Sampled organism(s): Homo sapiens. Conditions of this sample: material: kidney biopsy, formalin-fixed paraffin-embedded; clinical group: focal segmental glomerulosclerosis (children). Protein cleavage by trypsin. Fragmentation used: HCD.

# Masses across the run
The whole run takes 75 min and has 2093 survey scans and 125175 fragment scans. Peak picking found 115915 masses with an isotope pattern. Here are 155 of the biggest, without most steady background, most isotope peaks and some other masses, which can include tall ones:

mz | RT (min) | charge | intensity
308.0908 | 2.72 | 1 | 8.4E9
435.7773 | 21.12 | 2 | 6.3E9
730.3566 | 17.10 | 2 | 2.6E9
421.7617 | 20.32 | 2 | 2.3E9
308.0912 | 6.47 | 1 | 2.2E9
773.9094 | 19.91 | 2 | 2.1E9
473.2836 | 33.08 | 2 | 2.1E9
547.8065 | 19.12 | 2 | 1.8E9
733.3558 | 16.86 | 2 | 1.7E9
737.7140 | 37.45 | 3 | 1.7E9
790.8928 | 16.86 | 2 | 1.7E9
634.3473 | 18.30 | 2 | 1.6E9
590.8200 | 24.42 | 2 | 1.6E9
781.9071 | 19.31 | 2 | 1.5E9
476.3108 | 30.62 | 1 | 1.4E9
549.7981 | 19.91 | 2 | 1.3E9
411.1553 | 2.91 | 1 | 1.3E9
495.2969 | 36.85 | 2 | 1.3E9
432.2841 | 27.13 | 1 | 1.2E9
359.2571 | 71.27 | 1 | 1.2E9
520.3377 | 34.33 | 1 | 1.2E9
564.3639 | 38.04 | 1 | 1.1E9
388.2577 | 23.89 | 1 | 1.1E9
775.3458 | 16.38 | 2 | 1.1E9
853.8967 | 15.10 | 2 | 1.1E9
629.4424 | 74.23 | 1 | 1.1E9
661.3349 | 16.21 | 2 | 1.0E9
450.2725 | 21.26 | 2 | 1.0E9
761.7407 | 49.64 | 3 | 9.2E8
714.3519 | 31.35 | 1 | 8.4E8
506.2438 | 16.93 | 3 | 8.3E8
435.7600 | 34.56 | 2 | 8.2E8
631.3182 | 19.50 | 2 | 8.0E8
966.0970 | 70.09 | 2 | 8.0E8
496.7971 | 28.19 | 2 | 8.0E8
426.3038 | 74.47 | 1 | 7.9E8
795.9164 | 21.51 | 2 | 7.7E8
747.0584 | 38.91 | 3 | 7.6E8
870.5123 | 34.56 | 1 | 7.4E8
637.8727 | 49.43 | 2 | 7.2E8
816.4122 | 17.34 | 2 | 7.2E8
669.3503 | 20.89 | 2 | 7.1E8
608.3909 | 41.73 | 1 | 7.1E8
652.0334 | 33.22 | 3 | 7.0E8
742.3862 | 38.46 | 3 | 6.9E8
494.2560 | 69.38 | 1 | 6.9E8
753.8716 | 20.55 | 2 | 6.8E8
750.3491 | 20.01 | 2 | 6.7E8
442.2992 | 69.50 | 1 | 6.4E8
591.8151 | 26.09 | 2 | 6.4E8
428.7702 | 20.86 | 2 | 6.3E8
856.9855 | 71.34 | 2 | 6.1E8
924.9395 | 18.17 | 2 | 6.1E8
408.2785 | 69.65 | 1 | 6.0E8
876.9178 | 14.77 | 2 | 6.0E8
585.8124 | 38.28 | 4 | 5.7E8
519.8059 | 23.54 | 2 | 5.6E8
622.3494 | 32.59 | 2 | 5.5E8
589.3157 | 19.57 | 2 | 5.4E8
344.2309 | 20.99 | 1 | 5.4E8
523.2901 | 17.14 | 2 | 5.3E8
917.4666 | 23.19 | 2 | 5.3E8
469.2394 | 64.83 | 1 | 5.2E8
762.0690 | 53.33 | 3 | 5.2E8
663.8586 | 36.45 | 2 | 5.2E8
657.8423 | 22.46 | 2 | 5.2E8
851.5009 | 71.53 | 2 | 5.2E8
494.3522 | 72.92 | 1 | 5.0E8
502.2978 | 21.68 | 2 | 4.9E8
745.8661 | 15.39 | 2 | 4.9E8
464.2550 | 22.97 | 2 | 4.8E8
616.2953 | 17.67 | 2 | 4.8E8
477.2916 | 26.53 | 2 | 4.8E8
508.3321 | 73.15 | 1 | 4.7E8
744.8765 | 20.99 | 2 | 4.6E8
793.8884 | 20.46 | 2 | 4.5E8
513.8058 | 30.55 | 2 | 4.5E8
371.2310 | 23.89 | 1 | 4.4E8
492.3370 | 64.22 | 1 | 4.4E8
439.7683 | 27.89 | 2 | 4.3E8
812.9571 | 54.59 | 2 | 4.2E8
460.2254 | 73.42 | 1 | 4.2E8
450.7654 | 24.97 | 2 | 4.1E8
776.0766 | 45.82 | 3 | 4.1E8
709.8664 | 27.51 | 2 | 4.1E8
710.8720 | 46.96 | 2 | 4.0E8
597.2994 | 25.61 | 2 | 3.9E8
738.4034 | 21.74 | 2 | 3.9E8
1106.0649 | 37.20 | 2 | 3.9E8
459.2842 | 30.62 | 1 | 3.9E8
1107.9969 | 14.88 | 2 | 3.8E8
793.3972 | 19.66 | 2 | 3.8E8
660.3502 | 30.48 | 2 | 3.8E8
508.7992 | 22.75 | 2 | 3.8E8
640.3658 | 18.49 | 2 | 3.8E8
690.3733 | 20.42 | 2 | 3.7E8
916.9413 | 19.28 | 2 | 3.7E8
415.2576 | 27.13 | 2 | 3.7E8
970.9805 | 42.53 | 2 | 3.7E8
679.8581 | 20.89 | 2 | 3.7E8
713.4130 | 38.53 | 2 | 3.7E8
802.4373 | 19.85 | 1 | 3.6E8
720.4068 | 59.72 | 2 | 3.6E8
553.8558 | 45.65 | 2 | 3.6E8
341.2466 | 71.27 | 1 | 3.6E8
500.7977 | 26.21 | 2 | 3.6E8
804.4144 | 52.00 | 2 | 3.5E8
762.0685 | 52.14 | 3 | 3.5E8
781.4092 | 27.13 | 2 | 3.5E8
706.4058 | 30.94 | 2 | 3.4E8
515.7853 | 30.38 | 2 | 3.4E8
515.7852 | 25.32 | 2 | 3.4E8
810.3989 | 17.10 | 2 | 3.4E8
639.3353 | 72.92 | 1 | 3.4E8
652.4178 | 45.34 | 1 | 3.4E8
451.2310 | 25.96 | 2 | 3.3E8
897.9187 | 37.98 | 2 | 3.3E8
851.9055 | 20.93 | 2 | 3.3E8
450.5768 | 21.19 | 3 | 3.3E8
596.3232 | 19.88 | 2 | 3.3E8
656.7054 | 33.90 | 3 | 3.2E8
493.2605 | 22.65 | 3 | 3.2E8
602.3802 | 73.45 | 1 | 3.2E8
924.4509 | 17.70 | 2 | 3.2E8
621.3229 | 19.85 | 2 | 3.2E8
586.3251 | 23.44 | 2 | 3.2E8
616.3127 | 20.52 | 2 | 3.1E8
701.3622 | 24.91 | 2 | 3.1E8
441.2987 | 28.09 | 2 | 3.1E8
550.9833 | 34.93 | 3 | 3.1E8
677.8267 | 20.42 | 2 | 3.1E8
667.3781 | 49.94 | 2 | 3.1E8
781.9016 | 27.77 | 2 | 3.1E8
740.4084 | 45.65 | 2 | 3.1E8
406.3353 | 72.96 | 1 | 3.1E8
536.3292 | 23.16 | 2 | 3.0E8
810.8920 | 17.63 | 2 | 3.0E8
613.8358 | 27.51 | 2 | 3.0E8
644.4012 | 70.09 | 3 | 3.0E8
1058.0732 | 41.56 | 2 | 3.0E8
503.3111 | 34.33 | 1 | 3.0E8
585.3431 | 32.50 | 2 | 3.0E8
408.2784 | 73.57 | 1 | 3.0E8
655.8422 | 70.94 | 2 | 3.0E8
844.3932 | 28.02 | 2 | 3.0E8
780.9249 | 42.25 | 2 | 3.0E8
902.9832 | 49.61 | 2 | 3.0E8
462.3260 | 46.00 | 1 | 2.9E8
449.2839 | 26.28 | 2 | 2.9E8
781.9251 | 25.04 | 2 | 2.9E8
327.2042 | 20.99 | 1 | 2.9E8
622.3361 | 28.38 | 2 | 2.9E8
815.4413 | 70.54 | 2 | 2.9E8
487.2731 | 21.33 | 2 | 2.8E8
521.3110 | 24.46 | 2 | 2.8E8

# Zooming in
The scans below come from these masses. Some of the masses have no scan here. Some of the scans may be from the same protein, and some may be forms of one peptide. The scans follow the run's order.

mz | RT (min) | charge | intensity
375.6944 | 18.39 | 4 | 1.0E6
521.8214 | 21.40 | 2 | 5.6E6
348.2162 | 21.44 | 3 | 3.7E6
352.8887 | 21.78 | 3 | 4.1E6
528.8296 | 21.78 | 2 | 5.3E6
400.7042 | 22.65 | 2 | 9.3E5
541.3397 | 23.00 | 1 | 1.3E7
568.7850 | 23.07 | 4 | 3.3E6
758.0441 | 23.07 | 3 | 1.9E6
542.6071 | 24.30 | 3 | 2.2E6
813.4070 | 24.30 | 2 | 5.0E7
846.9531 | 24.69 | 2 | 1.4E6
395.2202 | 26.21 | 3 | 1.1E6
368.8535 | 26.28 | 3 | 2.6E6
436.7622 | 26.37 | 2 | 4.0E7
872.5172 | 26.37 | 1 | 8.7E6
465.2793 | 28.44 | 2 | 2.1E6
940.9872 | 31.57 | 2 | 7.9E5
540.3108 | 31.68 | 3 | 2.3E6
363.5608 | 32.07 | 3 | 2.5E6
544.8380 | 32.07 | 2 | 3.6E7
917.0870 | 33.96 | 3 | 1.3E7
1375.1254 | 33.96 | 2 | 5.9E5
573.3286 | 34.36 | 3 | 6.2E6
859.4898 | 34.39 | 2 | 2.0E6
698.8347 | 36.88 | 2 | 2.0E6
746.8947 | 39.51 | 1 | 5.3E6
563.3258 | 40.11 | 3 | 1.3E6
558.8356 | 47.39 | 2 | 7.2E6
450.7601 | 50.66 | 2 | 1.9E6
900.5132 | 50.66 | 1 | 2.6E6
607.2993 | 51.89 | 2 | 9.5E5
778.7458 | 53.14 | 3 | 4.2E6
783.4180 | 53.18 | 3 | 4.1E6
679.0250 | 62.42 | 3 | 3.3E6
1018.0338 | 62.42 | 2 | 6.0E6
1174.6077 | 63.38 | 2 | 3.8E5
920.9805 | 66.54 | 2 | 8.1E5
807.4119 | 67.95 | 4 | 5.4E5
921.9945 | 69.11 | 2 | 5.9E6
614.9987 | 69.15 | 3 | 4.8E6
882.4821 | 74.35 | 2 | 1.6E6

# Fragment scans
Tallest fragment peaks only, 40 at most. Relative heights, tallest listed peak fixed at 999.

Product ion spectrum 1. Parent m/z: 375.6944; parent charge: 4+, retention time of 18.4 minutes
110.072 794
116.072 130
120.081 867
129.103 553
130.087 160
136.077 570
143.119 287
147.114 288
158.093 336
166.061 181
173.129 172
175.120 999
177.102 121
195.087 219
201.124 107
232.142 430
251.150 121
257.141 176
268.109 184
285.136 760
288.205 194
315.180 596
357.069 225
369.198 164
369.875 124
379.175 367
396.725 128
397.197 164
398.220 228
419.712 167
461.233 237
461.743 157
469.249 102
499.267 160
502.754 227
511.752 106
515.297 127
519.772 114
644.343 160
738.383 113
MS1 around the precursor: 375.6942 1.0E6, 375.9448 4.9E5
Interpretation: FHITVGHETVM[+15.9949]GR
How sure: 99%
Fragment annotation: 110.072: immonium H, 120.081: immonium F, 158.093: y(1)-17, 173.129: internal TV-28, 175.120: y(1), 195.087: internal GH, 201.124: internal TV, 232.142: y(2), 251.150: internal HI, 257.141: a(2), 285.136: b(2), 315.180: y(3)-64, 379.175: y(3), 398.220: b(3), 461.233: b(8)^2, 499.267: b(4), 502.754: b(9)-18^2, 511.752: b(9)^2, 515.297: y(5)-64

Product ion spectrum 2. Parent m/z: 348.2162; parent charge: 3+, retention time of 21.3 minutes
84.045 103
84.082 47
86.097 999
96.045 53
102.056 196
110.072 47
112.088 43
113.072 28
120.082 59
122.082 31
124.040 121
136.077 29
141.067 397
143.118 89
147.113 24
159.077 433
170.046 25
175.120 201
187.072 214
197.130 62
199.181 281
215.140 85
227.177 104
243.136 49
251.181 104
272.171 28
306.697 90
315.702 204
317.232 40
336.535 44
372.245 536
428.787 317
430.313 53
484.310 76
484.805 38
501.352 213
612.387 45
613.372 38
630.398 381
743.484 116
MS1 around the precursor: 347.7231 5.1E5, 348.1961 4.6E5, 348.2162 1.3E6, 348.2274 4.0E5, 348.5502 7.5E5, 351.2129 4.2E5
Interpretation: GELLEAIK[+14.0157]R
How sure: 90%
Fragment annotation: 84.045: immonium E-18, 86.097: immonium L/I, 102.056: immonium E, 112.088: immonium R-17, 159.077: a(2), 175.120: y(1), 187.072: b(2), 199.181: internal LL-28, 215.140: internal EL-28, 227.177: internal LL, 243.136: internal EL, 251.181: y(4)^2, 306.697: y(5)-18^2, 315.702: y(5)^2, 317.232: y(2), 372.245: y(6)^2, 428.787: y(7)^2, 430.313: y(3), 484.310: y(8)-18^2, 501.352: y(4), 612.387: y(5)-18, 613.372: y(5)-17, 630.398: y(5), 743.484: y(6)

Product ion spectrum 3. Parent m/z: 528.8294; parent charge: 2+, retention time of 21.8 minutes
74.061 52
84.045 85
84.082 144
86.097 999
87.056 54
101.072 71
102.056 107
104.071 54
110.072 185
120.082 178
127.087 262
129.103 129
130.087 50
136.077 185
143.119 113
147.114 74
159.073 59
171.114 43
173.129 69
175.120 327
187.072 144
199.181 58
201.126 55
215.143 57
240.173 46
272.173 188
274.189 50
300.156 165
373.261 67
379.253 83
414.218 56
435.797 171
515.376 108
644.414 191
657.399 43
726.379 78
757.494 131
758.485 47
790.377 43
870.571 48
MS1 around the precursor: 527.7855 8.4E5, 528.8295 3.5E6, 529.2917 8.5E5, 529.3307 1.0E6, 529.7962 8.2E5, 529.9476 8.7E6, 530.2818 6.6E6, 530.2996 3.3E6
Compared with scan 2, this peptide measures about 14.02 Da heavier. Shared peaks include that scan's b(2) and y(1). Shifted by that mass, divided by the ion's charge: that scan's y(4) to 515.376, y(5) to 644.414, y(6) to 757.494, y(6)^2 to 379.253, y(7)^2 to 435.797.
Interpretation: GELLEAIK[+28.0313]R
How sure: 85%
Fragment annotation: 84.045: immonium E-18, 86.097: immonium L/I, 102.056: immonium E, 175.120: y(1), 187.072: b(2), 300.156: b(3), 379.253: y(6)^2, 435.797: y(7)^2, 515.376: y(4), 644.414: y(5), 757.494: y(6), 870.571: y(7)

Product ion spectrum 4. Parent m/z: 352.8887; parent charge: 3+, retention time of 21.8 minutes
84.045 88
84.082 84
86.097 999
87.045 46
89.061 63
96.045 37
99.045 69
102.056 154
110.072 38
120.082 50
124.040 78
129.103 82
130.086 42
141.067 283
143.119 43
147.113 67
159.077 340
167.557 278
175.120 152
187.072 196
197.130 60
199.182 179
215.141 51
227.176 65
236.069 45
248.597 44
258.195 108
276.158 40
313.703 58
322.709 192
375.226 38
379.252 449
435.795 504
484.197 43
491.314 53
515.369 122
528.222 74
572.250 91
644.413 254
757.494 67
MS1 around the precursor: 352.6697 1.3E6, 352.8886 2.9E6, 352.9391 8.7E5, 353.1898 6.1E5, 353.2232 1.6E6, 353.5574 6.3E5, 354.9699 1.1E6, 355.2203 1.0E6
Same neutral mass as scan 3, at another charge and at about the same time. The peaks in common include that scan's b(2), y(1), y(4), y(5), y(6), y(6)^2 and y(7)^2.
Interpretation: GELLEAIK[+28.0313]R
How sure: 85%
Fragment annotation: 84.045: immonium E-18, 86.097: immonium L/I, 102.056: immonium E, 159.077: a(2), 175.120: y(1), 187.072: b(2), 199.182: internal LL-28, 227.176: internal LL, 313.703: y(5)-18^2, 322.709: y(5)^2, 379.252: y(6)^2, 435.795: y(7)^2, 491.314: y(8)-18^2, 515.369: y(4), 644.413: y(5), 757.494: y(6)

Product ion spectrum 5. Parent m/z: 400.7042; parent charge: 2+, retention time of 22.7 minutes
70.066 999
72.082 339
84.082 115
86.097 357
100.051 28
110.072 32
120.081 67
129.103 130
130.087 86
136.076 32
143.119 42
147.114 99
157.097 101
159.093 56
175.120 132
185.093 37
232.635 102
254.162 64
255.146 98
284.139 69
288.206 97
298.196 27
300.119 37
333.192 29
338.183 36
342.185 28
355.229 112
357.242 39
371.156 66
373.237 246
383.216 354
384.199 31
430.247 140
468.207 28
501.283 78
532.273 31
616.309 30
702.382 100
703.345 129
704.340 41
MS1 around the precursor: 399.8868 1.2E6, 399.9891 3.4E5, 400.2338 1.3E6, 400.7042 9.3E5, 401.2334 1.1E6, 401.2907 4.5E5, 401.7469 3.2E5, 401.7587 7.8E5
Interpretation: PSDAPWK
How sure: 99%
Fragment annotation: 70.066: immonium P, 84.082: immonium K-17, 129.103: y(1)-18, 130.087: y(1)-17, 147.114: y(1), 157.097: a(2), 159.093: immonium W, 185.093: b(2), 284.139: internal PW, 300.119: b(3), 333.192: y(2), 371.156: b(4), 430.247: y(3), 468.207: b(5), 501.283: y(4), 616.309: y(5), 703.345: y(6)

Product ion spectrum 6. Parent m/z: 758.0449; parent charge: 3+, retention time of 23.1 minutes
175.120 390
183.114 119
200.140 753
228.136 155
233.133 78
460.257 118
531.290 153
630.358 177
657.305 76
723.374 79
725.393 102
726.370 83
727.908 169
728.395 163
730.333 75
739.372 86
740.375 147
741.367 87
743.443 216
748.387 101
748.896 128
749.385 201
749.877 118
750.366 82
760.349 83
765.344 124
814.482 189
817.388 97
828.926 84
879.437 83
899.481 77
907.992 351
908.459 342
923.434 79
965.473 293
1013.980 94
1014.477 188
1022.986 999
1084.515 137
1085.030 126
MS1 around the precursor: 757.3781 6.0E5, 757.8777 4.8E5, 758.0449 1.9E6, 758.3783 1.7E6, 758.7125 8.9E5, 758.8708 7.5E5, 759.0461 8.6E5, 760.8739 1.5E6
Interpretation: NIDDGTSDRPYSHALVAGIDR
How sure: 99%
Fragment annotation: 175.120: y(1), 200.140: a(2), 228.136: b(2), 460.257: y(4), 531.290: y(5), 630.358: y(6), 727.908: y(13)^2, 743.443: y(7), 765.344: b(14)^2, 814.482: y(8), 828.926: y(15)^2, 879.437: y(16)^2, 965.473: y(18)^2, 1013.980: y(19)-18^2, 1014.477: y(19)-17^2, 1022.986: y(19)^2

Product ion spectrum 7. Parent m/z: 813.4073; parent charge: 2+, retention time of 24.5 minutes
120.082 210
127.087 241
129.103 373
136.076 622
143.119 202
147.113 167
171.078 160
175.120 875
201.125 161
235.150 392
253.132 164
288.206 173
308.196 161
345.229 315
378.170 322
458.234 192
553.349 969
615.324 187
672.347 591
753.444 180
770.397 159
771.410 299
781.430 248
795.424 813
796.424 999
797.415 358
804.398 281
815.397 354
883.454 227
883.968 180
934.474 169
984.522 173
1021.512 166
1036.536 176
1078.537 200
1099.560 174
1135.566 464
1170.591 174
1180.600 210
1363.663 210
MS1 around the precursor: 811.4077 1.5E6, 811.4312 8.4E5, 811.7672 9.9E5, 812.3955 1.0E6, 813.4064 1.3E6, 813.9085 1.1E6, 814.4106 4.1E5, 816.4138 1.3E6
Interpretation: YVDLGGSYVGPTQNR
How sure: 99%
Fragment annotation: 136.076: immonium Y, 175.120: y(1), 235.150: a(2), 378.170: b(3), 615.324: y(5), 672.347: y(6), 771.410: y(7), 804.398: precursor-18^2, 934.474: y(8), 1021.512: y(9), 1078.537: y(10), 1135.566: y(11), 1363.663: y(13)

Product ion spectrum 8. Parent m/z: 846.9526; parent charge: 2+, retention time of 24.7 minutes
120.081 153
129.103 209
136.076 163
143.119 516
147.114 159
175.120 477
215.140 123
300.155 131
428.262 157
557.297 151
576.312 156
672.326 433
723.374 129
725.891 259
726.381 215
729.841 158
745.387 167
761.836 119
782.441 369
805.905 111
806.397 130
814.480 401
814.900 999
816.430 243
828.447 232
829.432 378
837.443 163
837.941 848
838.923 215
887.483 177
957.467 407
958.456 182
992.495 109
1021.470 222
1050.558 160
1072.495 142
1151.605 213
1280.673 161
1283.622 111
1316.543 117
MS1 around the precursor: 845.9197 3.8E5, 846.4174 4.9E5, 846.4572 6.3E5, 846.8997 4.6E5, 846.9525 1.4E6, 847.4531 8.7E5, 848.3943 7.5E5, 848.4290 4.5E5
Interpretation: ELGLETYK[+14.0157]VNEVER
How sure: 90%
Fragment annotation: 136.076: immonium Y, 175.120: y(1), 215.140: a(2), 300.155: b(3), 576.312: y(9)^2, 725.891: y(12)^2, 745.387: y(6), 806.397: b(7), 837.941: precursor-18^2, 887.483: y(7), 1050.558: y(8), 1151.605: y(9), 1280.673: y(10)

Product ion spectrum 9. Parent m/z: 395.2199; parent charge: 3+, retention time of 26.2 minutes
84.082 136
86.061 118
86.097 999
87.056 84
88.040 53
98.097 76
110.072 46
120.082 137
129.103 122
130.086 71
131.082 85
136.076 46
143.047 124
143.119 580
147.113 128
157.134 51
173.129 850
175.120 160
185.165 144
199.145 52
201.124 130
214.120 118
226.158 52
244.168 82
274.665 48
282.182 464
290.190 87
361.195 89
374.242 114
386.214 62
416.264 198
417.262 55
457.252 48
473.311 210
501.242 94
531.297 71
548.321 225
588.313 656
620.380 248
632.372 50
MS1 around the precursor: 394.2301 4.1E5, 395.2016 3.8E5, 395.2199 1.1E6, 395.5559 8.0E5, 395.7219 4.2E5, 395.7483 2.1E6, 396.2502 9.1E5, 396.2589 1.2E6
Interpretation: KPWPSGGLWR
How sure: 90%
Fragment annotation: 84.082: immonium K-17, 86.097: immonium L/I, 175.120: y(1), 226.158: b(2), 361.195: y(2), 457.252: y(3)-17, 531.297: y(4)

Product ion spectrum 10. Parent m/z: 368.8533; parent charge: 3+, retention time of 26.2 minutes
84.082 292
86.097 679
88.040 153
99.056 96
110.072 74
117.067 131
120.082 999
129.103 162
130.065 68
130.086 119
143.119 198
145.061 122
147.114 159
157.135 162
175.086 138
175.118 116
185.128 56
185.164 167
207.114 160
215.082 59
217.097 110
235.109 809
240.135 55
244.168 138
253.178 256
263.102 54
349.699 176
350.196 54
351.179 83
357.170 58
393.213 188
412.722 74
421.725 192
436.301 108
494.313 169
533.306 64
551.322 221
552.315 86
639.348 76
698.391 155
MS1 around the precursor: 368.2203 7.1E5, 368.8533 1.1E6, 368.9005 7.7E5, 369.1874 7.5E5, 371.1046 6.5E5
Interpretation: unassigned

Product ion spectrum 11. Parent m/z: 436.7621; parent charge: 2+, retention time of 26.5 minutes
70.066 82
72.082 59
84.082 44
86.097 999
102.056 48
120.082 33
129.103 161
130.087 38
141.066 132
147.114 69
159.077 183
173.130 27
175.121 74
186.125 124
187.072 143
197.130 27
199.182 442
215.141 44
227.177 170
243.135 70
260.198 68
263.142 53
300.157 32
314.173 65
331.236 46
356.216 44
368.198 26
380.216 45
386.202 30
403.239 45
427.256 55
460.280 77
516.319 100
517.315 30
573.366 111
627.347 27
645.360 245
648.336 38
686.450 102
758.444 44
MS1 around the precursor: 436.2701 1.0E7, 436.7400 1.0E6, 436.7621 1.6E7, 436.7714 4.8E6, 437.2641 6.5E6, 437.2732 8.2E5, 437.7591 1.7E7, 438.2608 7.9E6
Compared with scan 2, this peptide measures about 170.12 Da lighter. Recurring here: scan 2's b(2). Moved by the same mass: scan 2's y(2) to 147.114 (y(1) here), y(3) to 260.198 (y(2) here), y(4) to 331.236 (y(3) here), y(5) to 460.280 (y(4) here), y(6) to 573.366 (y(5) here).
Interpretation: GELLEAIK
How sure: 99%
Fragment annotation: 84.082: immonium K-17, 86.097: immonium L/I, 102.056: immonium E, 129.103: y(1)-18, 130.087: y(1)-17, 147.114: y(1), 159.077: a(2), 187.072: b(2), 199.182: internal LL-28, 215.141: internal EL-28, 227.177: internal LL, 243.135: internal EL, 260.198: y(2), 300.157: b(3), 314.173: internal LEA, 331.236: y(3), 427.256: internal LLEA, 460.280: y(4), 573.366: y(5), 686.450: y(6)

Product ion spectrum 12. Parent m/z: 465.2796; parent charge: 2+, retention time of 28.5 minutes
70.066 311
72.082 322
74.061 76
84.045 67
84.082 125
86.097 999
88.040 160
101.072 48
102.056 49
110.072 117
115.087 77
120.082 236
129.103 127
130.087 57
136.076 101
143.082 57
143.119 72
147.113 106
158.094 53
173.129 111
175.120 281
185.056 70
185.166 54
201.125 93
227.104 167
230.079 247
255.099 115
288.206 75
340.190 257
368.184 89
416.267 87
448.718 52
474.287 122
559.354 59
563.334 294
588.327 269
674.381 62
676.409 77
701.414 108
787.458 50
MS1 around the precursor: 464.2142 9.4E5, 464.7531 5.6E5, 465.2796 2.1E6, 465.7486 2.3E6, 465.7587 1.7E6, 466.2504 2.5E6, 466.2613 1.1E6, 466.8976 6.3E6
Interpretation: AALDTLGLR
How sure: 99%
Fragment annotation: 74.061: immonium T, 86.097: immonium L/I, 88.040: immonium D, 115.087: a(2), 143.082: b(2), 158.094: y(1)-17, 175.120: y(1), 288.206: y(2), 559.354: y(5), 674.381: y(6), 787.458: y(7)

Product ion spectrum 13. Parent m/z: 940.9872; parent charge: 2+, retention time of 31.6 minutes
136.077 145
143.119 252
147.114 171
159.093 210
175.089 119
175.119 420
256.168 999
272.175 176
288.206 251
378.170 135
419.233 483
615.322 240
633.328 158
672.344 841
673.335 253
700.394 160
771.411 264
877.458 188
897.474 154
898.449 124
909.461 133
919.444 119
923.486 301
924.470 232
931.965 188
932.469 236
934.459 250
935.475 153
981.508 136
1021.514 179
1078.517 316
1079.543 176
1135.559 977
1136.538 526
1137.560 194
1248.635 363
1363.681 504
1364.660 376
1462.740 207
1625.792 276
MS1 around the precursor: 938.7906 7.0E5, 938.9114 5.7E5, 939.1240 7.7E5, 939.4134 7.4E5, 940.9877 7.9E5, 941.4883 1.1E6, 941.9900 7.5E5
Compared with scan 7, this peptide measures about 255.16 Da heavier. The peaks in common include scan 7's y(1), y(5), y(6), y(7), y(8), y(9), y(10) and y(11). Shifted by that mass: that scan's b(3) to 633.328 (b(5) here).
Interpretation: [+27.9949]-VKYVDLGGSYVGPTQNR
How sure: 50%
Also possible: VK[+27.9949]YVDLGGSYVGPTQNR (40%)
Same sequence; the site is what is uncertain.
Fragment annotation, assuming the first: 136.077: immonium Y, 175.119: y(1), 256.168: b(2), 378.170: internal YVD, 419.233: b(3), 615.322: y(5), 633.328: b(5), 672.344: y(6), 673.335: b(13)-18^2, 771.411: y(7), 877.458: y(16)^2, 931.965: precursor-18^2, 932.469: precursor-17^2, 934.459: y(8), 1021.514: y(9), 1078.517: y(10), 1135.559: y(11), 1248.635: y(12), 1363.681: b(13), 1462.740: y(14), 1625.792: y(15)

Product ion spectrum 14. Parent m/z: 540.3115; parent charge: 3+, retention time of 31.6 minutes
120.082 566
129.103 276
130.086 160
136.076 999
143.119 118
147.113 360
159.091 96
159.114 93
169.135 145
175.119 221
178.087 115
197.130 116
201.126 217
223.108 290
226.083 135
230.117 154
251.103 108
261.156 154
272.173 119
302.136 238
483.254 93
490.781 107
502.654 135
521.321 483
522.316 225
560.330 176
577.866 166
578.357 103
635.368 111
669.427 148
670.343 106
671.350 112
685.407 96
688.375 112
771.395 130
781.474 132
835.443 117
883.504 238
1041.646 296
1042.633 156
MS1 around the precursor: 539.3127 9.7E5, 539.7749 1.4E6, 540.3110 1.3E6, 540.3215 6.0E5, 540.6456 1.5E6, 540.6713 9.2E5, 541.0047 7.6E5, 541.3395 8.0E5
Interpretation: YSVDIPLDK[+28.0313]TVVNK
How sure: 80%
Fragment annotation: 129.103: y(1)-18, 130.086: y(1)-17, 136.076: immonium Y, 147.113: y(1), 223.108: a(2), 251.103: b(2), 261.156: y(2), 302.136: internal SVD, 521.321: y(9)^2, 560.330: y(5), 577.866: y(10)^2, 635.368: y(11)^2, 1041.646: y(9)

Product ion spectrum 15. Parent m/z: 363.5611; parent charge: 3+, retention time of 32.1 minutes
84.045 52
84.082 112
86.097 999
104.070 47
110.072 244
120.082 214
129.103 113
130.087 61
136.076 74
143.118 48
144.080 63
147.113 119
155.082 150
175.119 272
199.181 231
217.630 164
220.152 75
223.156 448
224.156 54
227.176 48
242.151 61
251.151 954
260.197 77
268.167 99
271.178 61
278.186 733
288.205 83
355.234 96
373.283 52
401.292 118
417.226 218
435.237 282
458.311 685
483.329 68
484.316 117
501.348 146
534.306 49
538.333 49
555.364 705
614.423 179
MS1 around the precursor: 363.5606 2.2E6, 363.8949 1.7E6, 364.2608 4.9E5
Interpretation: HLPSVPGLLR
How sure: 99%
Fragment annotation: 86.097: immonium L/I, 110.072: immonium H, 155.082: internal PG, 175.119: y(1), 199.181: internal LL-28, 223.156: a(2), 227.176: internal LL, 251.151: b(2), 268.167: internal PGL, 271.178: y(2)-17, 278.186: y(5)^2, 288.205: y(2), 401.292: y(3), 417.226: b(4)-18, 435.237: b(4), 458.311: y(4), 534.306: b(5), 538.333: y(5)-17, 555.364: y(5)

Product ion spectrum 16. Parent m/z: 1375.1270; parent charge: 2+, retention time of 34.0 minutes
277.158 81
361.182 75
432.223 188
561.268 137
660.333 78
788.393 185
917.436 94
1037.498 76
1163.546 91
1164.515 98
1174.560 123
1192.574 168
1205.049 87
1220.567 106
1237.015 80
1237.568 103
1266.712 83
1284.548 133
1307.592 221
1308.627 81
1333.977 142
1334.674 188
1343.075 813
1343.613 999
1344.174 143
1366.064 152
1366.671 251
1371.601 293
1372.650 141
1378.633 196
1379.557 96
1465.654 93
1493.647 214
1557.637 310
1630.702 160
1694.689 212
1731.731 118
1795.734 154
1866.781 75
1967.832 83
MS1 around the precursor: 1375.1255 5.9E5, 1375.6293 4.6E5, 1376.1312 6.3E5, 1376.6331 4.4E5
Interpretation: IYFAGTETATHWSGYM[+15.9949]EGAVEAGER
How sure: 99%
Fragment annotation: 277.158: b(2), 361.182: y(3), 432.223: y(4), 561.268: y(5), 660.333: y(6), 788.393: y(8), 917.436: y(9), 1037.498: b(10)-18, 1174.560: b(11)-18, 1192.574: b(11), 1205.049: y(23)-64^2, 1237.015: y(23)^2, 1284.548: y(12), 1307.592: y(13)-64, 1371.601: y(13), 1378.633: b(12), 1465.654: b(13), 1557.637: y(14), 1866.781: y(17), 1967.832: y(18)

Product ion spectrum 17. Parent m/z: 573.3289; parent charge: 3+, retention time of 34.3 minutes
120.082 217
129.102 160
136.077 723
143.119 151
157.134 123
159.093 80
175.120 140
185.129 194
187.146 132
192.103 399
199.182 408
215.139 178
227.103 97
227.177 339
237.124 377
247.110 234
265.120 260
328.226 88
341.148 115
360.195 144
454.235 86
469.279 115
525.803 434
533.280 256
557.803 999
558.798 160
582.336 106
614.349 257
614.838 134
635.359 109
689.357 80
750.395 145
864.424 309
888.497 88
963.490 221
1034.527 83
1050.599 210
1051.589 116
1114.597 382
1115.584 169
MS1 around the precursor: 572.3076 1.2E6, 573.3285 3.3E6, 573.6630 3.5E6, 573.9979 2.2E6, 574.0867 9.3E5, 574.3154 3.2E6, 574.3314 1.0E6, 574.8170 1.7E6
Interpretation: YTIIIPENLKPQM[+15.9949]K[+14.0157]
How sure: 30%
Fragment annotation: 136.077: immonium Y, 143.119: y(1)-18, 187.146: internal TI-28, 199.182: internal II-28, 215.139: internal TI, 227.103: internal PE, 227.177: internal II, 237.124: a(2), 247.110: b(2)-18, 265.120: b(2), 328.226: internal TII, 341.148: internal PEN, 360.195: b(3)-18, 454.235: internal IPEN, 469.279: y(4)-64, 525.803: y(9)-64^2, 533.280: y(4), 557.803: y(9)^2, 614.349: y(10)^2, 888.497: y(7), 1050.599: y(9)-64, 1114.597: y(9)

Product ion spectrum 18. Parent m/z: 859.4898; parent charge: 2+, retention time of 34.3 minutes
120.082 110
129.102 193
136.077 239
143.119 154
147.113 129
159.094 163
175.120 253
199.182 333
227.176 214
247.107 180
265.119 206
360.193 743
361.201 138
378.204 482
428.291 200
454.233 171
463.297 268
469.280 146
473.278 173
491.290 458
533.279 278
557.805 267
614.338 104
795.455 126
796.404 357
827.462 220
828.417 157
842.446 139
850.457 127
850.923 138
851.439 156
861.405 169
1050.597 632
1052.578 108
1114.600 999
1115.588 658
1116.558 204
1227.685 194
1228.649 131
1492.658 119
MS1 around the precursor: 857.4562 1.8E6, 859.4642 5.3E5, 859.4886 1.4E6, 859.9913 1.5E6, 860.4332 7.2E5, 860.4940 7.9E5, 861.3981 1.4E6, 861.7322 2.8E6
Interpretation: unknown

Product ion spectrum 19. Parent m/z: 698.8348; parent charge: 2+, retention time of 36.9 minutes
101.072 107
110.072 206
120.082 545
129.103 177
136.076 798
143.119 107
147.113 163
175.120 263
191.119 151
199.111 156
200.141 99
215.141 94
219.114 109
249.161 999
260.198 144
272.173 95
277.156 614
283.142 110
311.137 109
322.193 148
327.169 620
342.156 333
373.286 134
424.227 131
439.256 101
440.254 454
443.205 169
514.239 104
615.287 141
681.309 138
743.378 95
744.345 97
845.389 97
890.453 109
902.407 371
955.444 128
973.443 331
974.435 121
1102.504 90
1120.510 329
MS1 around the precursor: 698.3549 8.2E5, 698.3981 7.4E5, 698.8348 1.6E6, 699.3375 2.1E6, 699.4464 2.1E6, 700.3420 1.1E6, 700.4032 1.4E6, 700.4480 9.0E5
Interpretation: IYFAGTETATHW
How sure: 99%
Fragment annotation: 110.072: immonium H, 120.082: immonium F, 136.076: immonium Y, 191.119: internal FA-28, 219.114: internal FA, 249.161: a(2), 277.156: b(2), 342.156: y(2), 424.227: b(3), 443.205: y(3), 514.239: y(4), 615.287: y(5), 744.345: y(6), 845.389: y(7), 902.407: y(8), 955.444: y(9)-18, 973.443: y(9), 1102.504: y(10)-18, 1120.510: y(10)

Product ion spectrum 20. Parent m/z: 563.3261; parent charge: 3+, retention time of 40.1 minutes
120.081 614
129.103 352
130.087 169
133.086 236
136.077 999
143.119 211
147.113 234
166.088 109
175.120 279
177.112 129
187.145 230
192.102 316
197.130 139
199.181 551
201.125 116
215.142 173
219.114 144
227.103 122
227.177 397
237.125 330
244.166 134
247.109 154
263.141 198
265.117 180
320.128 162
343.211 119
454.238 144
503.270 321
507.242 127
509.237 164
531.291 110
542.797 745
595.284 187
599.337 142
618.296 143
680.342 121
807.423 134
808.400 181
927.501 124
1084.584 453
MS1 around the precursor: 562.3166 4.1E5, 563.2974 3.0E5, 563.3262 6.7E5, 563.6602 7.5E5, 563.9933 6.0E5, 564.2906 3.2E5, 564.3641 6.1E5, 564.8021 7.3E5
Interpretation: YTIIIPENLKPQMK
How sure: 90%
Fragment annotation: 129.103: y(1)-18, 130.087: y(1)-17, 136.077: immonium Y, 147.113: y(1), 237.125: a(2), 247.109: b(2)-18, 265.117: b(2), 503.270: y(4), 542.797: y(9)^2, 599.337: y(10)^2, 927.501: b(8)-17, 1084.584: y(9)

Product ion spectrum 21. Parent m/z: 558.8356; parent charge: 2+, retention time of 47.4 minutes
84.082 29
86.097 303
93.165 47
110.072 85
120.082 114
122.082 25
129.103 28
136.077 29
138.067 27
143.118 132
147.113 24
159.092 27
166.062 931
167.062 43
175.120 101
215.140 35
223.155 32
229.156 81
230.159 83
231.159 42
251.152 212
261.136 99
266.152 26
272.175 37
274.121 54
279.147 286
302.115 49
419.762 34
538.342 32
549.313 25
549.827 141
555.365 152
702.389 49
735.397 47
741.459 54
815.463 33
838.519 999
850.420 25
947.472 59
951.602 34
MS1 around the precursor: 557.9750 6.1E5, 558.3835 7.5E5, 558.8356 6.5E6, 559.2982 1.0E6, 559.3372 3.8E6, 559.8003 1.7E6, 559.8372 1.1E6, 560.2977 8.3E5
Relative to scan 15, the neutral mass is about 28.00 Da heavier. Shared peaks include that scan's y(1) and y(5). Shifted by that mass: scan 15's b(2) to 279.147.
Interpretation: [+27.9949]-HLPSVPGLLR
How sure: 85%
Fragment annotation: 86.097: immonium L/I, 110.072: immonium H, 138.067: a(1), 166.062: b(1), 175.120: y(1), 251.152: a(2), 261.136: b(2)-18, 279.147: b(2), 419.762: y(8)^2, 538.342: y(5)-17, 549.827: precursor-18^2, 555.365: y(5), 741.459: y(7), 838.519: y(8), 951.602: y(9)

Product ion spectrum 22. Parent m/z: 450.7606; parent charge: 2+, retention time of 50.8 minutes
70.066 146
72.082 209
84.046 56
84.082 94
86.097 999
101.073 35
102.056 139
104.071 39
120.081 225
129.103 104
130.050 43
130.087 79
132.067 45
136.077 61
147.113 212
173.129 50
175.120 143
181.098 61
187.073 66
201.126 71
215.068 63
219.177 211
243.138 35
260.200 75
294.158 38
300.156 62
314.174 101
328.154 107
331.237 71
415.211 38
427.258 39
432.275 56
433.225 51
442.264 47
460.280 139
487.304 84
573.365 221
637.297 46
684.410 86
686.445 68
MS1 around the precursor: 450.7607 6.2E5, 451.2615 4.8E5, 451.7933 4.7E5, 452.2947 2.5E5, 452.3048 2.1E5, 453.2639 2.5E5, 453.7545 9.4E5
Relative to scan 11, this peptide measures about 28.00 Da heavier. Shared peaks include scan 11's y(1), y(2), y(3), y(4), y(5) and y(6). Moved by the same mass: that scan's b(2) to 215.068, b(3) to 328.154.
Interpretation: [+27.9949]-GELLEAIK
How sure: 85%
Fragment annotation: 84.046: immonium E-18, 84.082: immonium K-17, 86.097: immonium L/I, 102.056: immonium E, 129.103: y(1)-18, 130.087: y(1)-17, 147.113: y(1), 187.073: a(2), 215.068: b(2), 243.138: internal EL, 260.200: y(2), 300.156: a(3), 314.174: internal LEA, 328.154: b(3), 331.237: y(3), 427.258: internal LLEA, 442.264: y(4)-18, 460.280: y(4), 573.365: y(5), 686.445: y(6)

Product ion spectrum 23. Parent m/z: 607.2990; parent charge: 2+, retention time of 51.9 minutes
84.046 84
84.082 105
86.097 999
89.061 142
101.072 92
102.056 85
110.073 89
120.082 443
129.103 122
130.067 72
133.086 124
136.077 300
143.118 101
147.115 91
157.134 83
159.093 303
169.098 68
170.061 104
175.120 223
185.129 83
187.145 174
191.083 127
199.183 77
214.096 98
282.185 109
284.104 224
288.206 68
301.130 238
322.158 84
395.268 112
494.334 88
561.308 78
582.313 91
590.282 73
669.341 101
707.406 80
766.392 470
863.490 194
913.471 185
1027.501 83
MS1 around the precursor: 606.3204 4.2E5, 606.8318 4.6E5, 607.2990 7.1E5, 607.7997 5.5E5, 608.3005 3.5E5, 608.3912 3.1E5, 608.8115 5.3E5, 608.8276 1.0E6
Interpretation: WNFPSPFYR
How sure: 99%
Fragment annotation: 120.082: immonium F, 136.077: immonium Y, 159.093: immonium W, 175.120: y(1), 284.104: b(2)-17, 301.130: b(2), 582.313: y(4), 669.341: y(5), 766.392: y(6), 913.471: y(7), 1027.501: y(8)

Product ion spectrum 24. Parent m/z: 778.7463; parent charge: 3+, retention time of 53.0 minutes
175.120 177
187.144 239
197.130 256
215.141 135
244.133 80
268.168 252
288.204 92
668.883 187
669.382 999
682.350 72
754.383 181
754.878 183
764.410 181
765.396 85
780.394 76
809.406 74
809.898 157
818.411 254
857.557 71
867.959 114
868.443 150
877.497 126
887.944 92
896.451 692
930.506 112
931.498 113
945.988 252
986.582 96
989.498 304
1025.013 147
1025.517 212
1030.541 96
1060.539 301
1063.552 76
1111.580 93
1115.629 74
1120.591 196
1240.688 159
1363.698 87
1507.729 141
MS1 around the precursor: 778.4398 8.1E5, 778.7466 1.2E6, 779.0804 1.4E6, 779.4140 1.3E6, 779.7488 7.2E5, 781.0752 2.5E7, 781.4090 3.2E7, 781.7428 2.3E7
Interpretation: LTAASVGVQGSGWGWLGFNK[+14.0157]ER
How sure: 65%
Also possible: LTAASVGVQGSGWGWLGFNKE[+14.0157]R (20%)
Same sequence; the site is what is uncertain.
Fragment annotation, assuming the first: 175.120: y(1), 187.144: a(2), 197.130: b(2)-18, 215.141: b(2), 268.168: b(3)-18, 682.350: y(11)^2, 754.383: y(13)^2, 754.878: y(13)^2 M+1, 764.410: y(6), 809.406: y(14)-18^2, 809.898: y(14)-17^2, 818.411: y(14)^2, 877.497: y(7), 887.944: y(16)-17^2, 896.451: y(16)^2, 945.988: y(17)^2, 989.498: y(18)^2, 1025.013: y(19)^2, 1025.517: y(19)^2 M+1, 1060.539: y(20)^2, 1063.552: y(8), 1120.591: y(9), 1363.698: y(11), 1507.729: y(13)

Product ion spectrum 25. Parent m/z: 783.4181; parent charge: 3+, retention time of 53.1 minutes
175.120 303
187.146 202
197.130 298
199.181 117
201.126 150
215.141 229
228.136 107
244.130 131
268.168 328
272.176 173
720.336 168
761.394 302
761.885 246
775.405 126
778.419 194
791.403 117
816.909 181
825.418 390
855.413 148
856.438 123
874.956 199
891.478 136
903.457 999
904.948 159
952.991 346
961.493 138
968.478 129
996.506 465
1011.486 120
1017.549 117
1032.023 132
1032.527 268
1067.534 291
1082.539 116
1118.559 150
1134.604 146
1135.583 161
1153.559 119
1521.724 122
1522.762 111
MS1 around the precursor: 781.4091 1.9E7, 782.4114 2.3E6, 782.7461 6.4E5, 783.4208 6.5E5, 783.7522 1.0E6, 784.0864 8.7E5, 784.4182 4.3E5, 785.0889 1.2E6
Interpretation: LTAASVGVQGSGWGWLGFNK[+28.0313]ER
How sure: 85%
Fragment annotation: 175.120: y(1), 187.146: a(2), 197.130: b(2)-18, 215.141: b(2), 228.136: internal VQ, 244.130: internal TAA, 268.168: b(3)-18, 761.394: y(13)^2, 778.419: y(6), 816.909: y(14)-17^2, 825.418: y(14)^2, 874.956: y(15)^2, 903.457: y(16)^2, 952.991: y(17)^2, 996.506: y(18)^2, 1032.023: y(19)^2, 1032.527: y(19)^2 M+1, 1067.534: y(20)^2, 1134.604: y(9)

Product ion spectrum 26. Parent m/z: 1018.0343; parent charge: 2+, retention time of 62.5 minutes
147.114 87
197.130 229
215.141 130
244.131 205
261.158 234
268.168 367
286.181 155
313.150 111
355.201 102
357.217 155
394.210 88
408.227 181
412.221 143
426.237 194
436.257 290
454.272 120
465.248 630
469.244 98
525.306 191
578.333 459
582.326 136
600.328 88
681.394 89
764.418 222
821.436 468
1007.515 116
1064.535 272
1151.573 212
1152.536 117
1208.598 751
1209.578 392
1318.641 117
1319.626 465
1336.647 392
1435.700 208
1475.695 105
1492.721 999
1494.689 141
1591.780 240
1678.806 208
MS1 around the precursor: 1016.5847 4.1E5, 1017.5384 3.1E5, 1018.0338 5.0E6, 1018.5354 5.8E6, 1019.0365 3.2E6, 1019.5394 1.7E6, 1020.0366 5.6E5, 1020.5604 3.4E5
Compared with scan 25, this peptide measures about 313.18 Da lighter. The peaks in common include that scan's b(2). Shifted by that mass: that scan's y(6) to 465.248 (y(4) here), y(9) to 821.436 (y(7) here).
Interpretation: LTAASVGVQGSGWGWLGFNK
How sure: 99%
Fragment annotation: 147.114: y(1), 197.130: b(2)-18, 215.141: b(2), 244.131: y(2)-17, 261.158: y(2), 268.168: b(3)-18, 286.181: b(3), 357.217: b(4), 408.227: y(3), 426.237: b(5)-18, 465.248: y(4), 525.306: b(6)-18, 578.333: y(5), 582.326: b(7)-18, 600.328: b(7), 681.394: b(8)-18, 764.418: y(6), 821.436: y(7), 1007.515: y(8), 1064.535: y(9), 1151.573: y(10), 1208.598: y(11), 1318.641: y(12)-18, 1319.626: y(12)-17, 1336.647: y(12), 1435.700: y(13), 1475.695: y(14)-17, 1492.721: y(14), 1591.780: y(15), 1678.806: y(16)

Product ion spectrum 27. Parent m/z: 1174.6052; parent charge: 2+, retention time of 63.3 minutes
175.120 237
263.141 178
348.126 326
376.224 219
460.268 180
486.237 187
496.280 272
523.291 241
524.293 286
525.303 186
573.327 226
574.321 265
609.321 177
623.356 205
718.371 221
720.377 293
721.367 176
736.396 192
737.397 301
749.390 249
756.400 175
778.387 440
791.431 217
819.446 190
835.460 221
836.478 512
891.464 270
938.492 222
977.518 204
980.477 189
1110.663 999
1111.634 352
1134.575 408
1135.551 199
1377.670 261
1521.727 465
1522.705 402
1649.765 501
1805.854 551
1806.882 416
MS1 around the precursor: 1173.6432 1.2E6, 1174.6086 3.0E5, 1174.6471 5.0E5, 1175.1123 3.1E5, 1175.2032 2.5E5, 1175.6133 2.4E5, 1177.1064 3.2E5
Interpretation: LTAASVGVQGSGWGWLGFNK[+27.9949]ER
How sure: 40%
Fragment annotation: 175.120: y(1), 525.303: b(6)-18, 721.367: y(5), 778.387: y(6), 891.464: y(7), 1134.575: y(9), 1377.670: y(11), 1521.727: y(13), 1649.765: y(14), 1805.854: y(16)

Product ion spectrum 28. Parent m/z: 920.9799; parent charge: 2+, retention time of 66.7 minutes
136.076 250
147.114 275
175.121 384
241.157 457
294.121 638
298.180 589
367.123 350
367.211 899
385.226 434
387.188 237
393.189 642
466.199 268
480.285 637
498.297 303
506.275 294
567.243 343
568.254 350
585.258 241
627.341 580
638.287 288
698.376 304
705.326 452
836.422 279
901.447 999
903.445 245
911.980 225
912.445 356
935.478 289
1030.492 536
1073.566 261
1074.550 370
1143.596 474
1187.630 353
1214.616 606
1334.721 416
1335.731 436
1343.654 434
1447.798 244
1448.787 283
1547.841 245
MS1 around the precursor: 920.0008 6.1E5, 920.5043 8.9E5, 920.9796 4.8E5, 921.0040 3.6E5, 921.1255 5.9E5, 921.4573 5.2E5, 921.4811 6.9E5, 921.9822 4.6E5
Interpretation: [+27.9949]-VLGSLEALEPVHYEEK
How sure: 85%
Fragment annotation: 136.076: immonium Y, 147.114: y(1), 241.157: b(2), 298.180: b(3), 387.188: y(3)-18, 480.285: b(5)-18, 498.297: b(5), 627.341: b(6), 698.376: b(7), 705.326: y(5), 901.447: y(7), 911.980: precursor-18^2, 1030.492: y(8), 1214.616: y(10), 1343.654: y(11)

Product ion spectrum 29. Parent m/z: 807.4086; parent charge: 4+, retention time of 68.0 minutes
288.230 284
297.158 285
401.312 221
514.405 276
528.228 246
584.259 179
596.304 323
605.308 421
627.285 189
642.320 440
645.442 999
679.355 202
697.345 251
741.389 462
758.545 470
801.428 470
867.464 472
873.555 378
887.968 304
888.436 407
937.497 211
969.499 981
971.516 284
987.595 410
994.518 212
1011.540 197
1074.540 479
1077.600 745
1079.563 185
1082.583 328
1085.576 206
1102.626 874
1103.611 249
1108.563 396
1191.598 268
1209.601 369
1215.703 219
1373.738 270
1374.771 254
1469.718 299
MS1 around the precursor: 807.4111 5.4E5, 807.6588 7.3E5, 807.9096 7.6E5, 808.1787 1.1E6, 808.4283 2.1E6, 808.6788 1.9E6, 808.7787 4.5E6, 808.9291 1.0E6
Interpretation: IPEDEIWQSEPESVDVPAQPITTTFLER
How sure: 60%
Fragment annotation: 584.259: b(5), 697.345: b(6), 867.464: y(7), 1077.600: y(9), 1108.563: y(20)^2, 1373.738: y(12)
Probably mixed in: RAEDGIVLDLPLYPAHPQDFHEVEDLIK, charge 4, m/z 808.18; its peaks: 642.320: b(6), 741.389: b(7), 969.499: b(9), 1082.583: b(10)

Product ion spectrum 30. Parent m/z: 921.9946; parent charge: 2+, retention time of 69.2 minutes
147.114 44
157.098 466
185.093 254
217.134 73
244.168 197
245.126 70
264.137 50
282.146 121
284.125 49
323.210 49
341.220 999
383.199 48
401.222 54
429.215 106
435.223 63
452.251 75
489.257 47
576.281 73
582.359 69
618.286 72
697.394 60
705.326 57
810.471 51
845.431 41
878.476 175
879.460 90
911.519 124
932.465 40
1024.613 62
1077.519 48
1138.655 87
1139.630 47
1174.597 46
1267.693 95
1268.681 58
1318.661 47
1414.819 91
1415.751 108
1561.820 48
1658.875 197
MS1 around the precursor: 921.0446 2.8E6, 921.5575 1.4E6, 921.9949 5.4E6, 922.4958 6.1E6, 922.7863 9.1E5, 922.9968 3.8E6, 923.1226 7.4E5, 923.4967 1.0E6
Interpretation: SPPFFENLTLDLQPPK
How sure: 99%
Fragment annotation: 147.114: y(1), 157.098: a(2), 185.093: b(2), 244.168: y(2), 264.137: b(3)-18, 282.146: b(3), 323.210: y(3)-18, 341.220: y(3), 401.222: a(4), 429.215: b(4), 452.251: y(4)-17, 576.281: b(5), 582.359: y(5), 697.394: y(6), 705.326: b(6), 810.471: y(7), 878.476: y(15)^2, 911.519: y(8), 932.465: b(8), 1024.613: y(9), 1138.655: y(10), 1267.693: y(11), 1561.820: y(13), 1658.875: y(14)

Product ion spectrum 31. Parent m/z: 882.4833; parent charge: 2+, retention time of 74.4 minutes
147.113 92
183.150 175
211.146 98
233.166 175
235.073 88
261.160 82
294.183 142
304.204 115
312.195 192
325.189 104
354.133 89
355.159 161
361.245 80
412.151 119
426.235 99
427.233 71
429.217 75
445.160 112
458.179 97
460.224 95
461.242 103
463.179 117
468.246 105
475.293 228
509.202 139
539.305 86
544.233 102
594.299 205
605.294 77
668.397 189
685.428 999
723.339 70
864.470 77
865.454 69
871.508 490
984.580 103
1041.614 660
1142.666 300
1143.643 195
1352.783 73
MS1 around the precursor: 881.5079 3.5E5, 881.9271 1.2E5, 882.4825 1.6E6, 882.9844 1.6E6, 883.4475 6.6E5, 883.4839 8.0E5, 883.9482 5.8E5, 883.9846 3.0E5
Interpretation: FIC[+47.9847]PLTGLWPINTLK
How sure: 90%
Fragment annotation: 147.113: y(1), 183.150: internal PL-28, 211.146: internal PL, 233.166: a(2), 261.160: b(2), 325.189: internal PIN, 361.245: y(3), 412.151: b(3), 426.235: internal PINT, 475.293: y(4), 509.202: b(4), 668.397: y(6)-17, 685.428: y(6), 723.339: b(6), 871.508: y(7), 984.580: y(8), 1041.614: y(9), 1142.666: y(10), 1352.783: y(12)

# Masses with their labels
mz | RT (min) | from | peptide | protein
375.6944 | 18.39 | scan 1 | FHITVGHETVM[+15.9949]GR | EEFSEC
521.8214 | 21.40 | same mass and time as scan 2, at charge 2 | GELLEAIK[+14.0157]R | SOD2
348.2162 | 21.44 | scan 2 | GELLEAIK[+14.0157]R | SOD2
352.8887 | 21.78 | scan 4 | GELLEAIK[+28.0313]R | SOD2
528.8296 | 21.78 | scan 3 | GELLEAIK[+28.0313]R | SOD2
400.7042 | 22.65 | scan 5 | PSDAPWK | MAOB
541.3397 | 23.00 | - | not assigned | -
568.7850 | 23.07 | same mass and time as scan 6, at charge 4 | NIDDGTSDRPYSHALVAGIDR | RPL27
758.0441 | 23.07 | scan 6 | NIDDGTSDRPYSHALVAGIDR | RPL27
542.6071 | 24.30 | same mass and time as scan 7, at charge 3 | YVDLGGSYVGPTQNR | MAOB
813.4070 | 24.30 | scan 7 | YVDLGGSYVGPTQNR | MAOB
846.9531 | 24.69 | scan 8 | ELGLETYK[+14.0157]VNEVER | MAOB
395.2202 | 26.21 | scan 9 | KPWPSGGLWR | PAPLN
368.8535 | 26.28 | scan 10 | not assigned | -
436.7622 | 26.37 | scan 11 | GELLEAIK | SOD2
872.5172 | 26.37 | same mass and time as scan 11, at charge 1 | GELLEAIK | SOD2
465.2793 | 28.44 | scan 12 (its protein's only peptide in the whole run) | AALDTLGLR | C6orf47 (rests on one peptide)
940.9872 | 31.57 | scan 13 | [+27.9949]-VKYVDLGGSYVGPTQNR (site uncertain) | MAOB
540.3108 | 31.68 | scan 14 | YSVDIPLDK[+28.0313]TVVNK (uncertain) | RPL27, if the peptide is right
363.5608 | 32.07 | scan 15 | HLPSVPGLLR | MAOB
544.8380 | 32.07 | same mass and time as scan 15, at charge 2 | HLPSVPGLLR | MAOB
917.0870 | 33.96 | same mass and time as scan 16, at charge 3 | IYFAGTETATHWSGYM[+15.9949]EGAVEAGER | MAOB
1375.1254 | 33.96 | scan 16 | IYFAGTETATHWSGYM[+15.9949]EGAVEAGER | MAOB
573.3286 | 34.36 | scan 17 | YTIIIPENLKPQM[+15.9949]K[+14.0157] (only a guess) | ACO1, if the peptide is right
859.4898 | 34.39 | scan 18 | not assigned | -
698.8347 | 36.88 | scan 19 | IYFAGTETATHW | MAOB
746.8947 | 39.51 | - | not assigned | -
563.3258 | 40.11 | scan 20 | YTIIIPENLKPQMK | ACO1
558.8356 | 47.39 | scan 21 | [+27.9949]-HLPSVPGLLR | MAOB
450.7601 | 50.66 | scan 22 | [+27.9949]-GELLEAIK | SOD2
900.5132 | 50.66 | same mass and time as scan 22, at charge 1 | [+27.9949]-GELLEAIK | SOD2
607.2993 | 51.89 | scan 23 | WNFPSPFYR | ACP5
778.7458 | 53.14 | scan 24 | LTAASVGVQGSGWGWLGFNK[+14.0157]ER (site uncertain) | SOD2
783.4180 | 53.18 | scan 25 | LTAASVGVQGSGWGWLGFNK[+28.0313]ER | SOD2
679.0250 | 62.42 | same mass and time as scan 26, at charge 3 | LTAASVGVQGSGWGWLGFNK | SOD2
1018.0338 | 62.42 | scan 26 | LTAASVGVQGSGWGWLGFNK | SOD2
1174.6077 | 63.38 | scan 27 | LTAASVGVQGSGWGWLGFNK[+27.9949]ER (only a guess) | SOD2, if the peptide is right
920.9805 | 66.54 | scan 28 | [+27.9949]-VLGSLEALEPVHYEEK | MAOB
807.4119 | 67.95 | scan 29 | IPEDEIWQSEPESVDVPAQPITTTFLER (uncertain) | MAOB, if the peptide is right
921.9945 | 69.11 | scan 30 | SPPFFENLTLDLQPPK | ACO1
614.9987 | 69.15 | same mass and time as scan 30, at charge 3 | SPPFFENLTLDLQPPK | ACO1
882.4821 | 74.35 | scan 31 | FIC[+47.9847]PLTGLWPINTLK | APOH

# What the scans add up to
- Scans 2, 3, 4, 11, 22, 24, 25 and 26: 4 peptides of Superoxide dismutase [Mn], mitochondrial (SOD2, P04179). These scans cover residues 115-123 and 135-156 of its 222 residues. Scan 27 may belong here too.
- Scans 5, 7, 8, 13, 15, 16, 19, 21 and 28: 8 peptides of Amine oxidase [flavin-containing] B (MAOB, P27338). These scans cover residues 51-67, 74-87, 130-136, 371-386, 421-445 and 485-494 of its 520 residues. Scan 29 may belong here too.
- Scans 20 and 30: 2 peptides of Cytoplasmic aconitate hydratase (ACO1, P21399). These scans cover residues 645-660 and 835-848 of its 889 residues. Scan 17 may belong here too.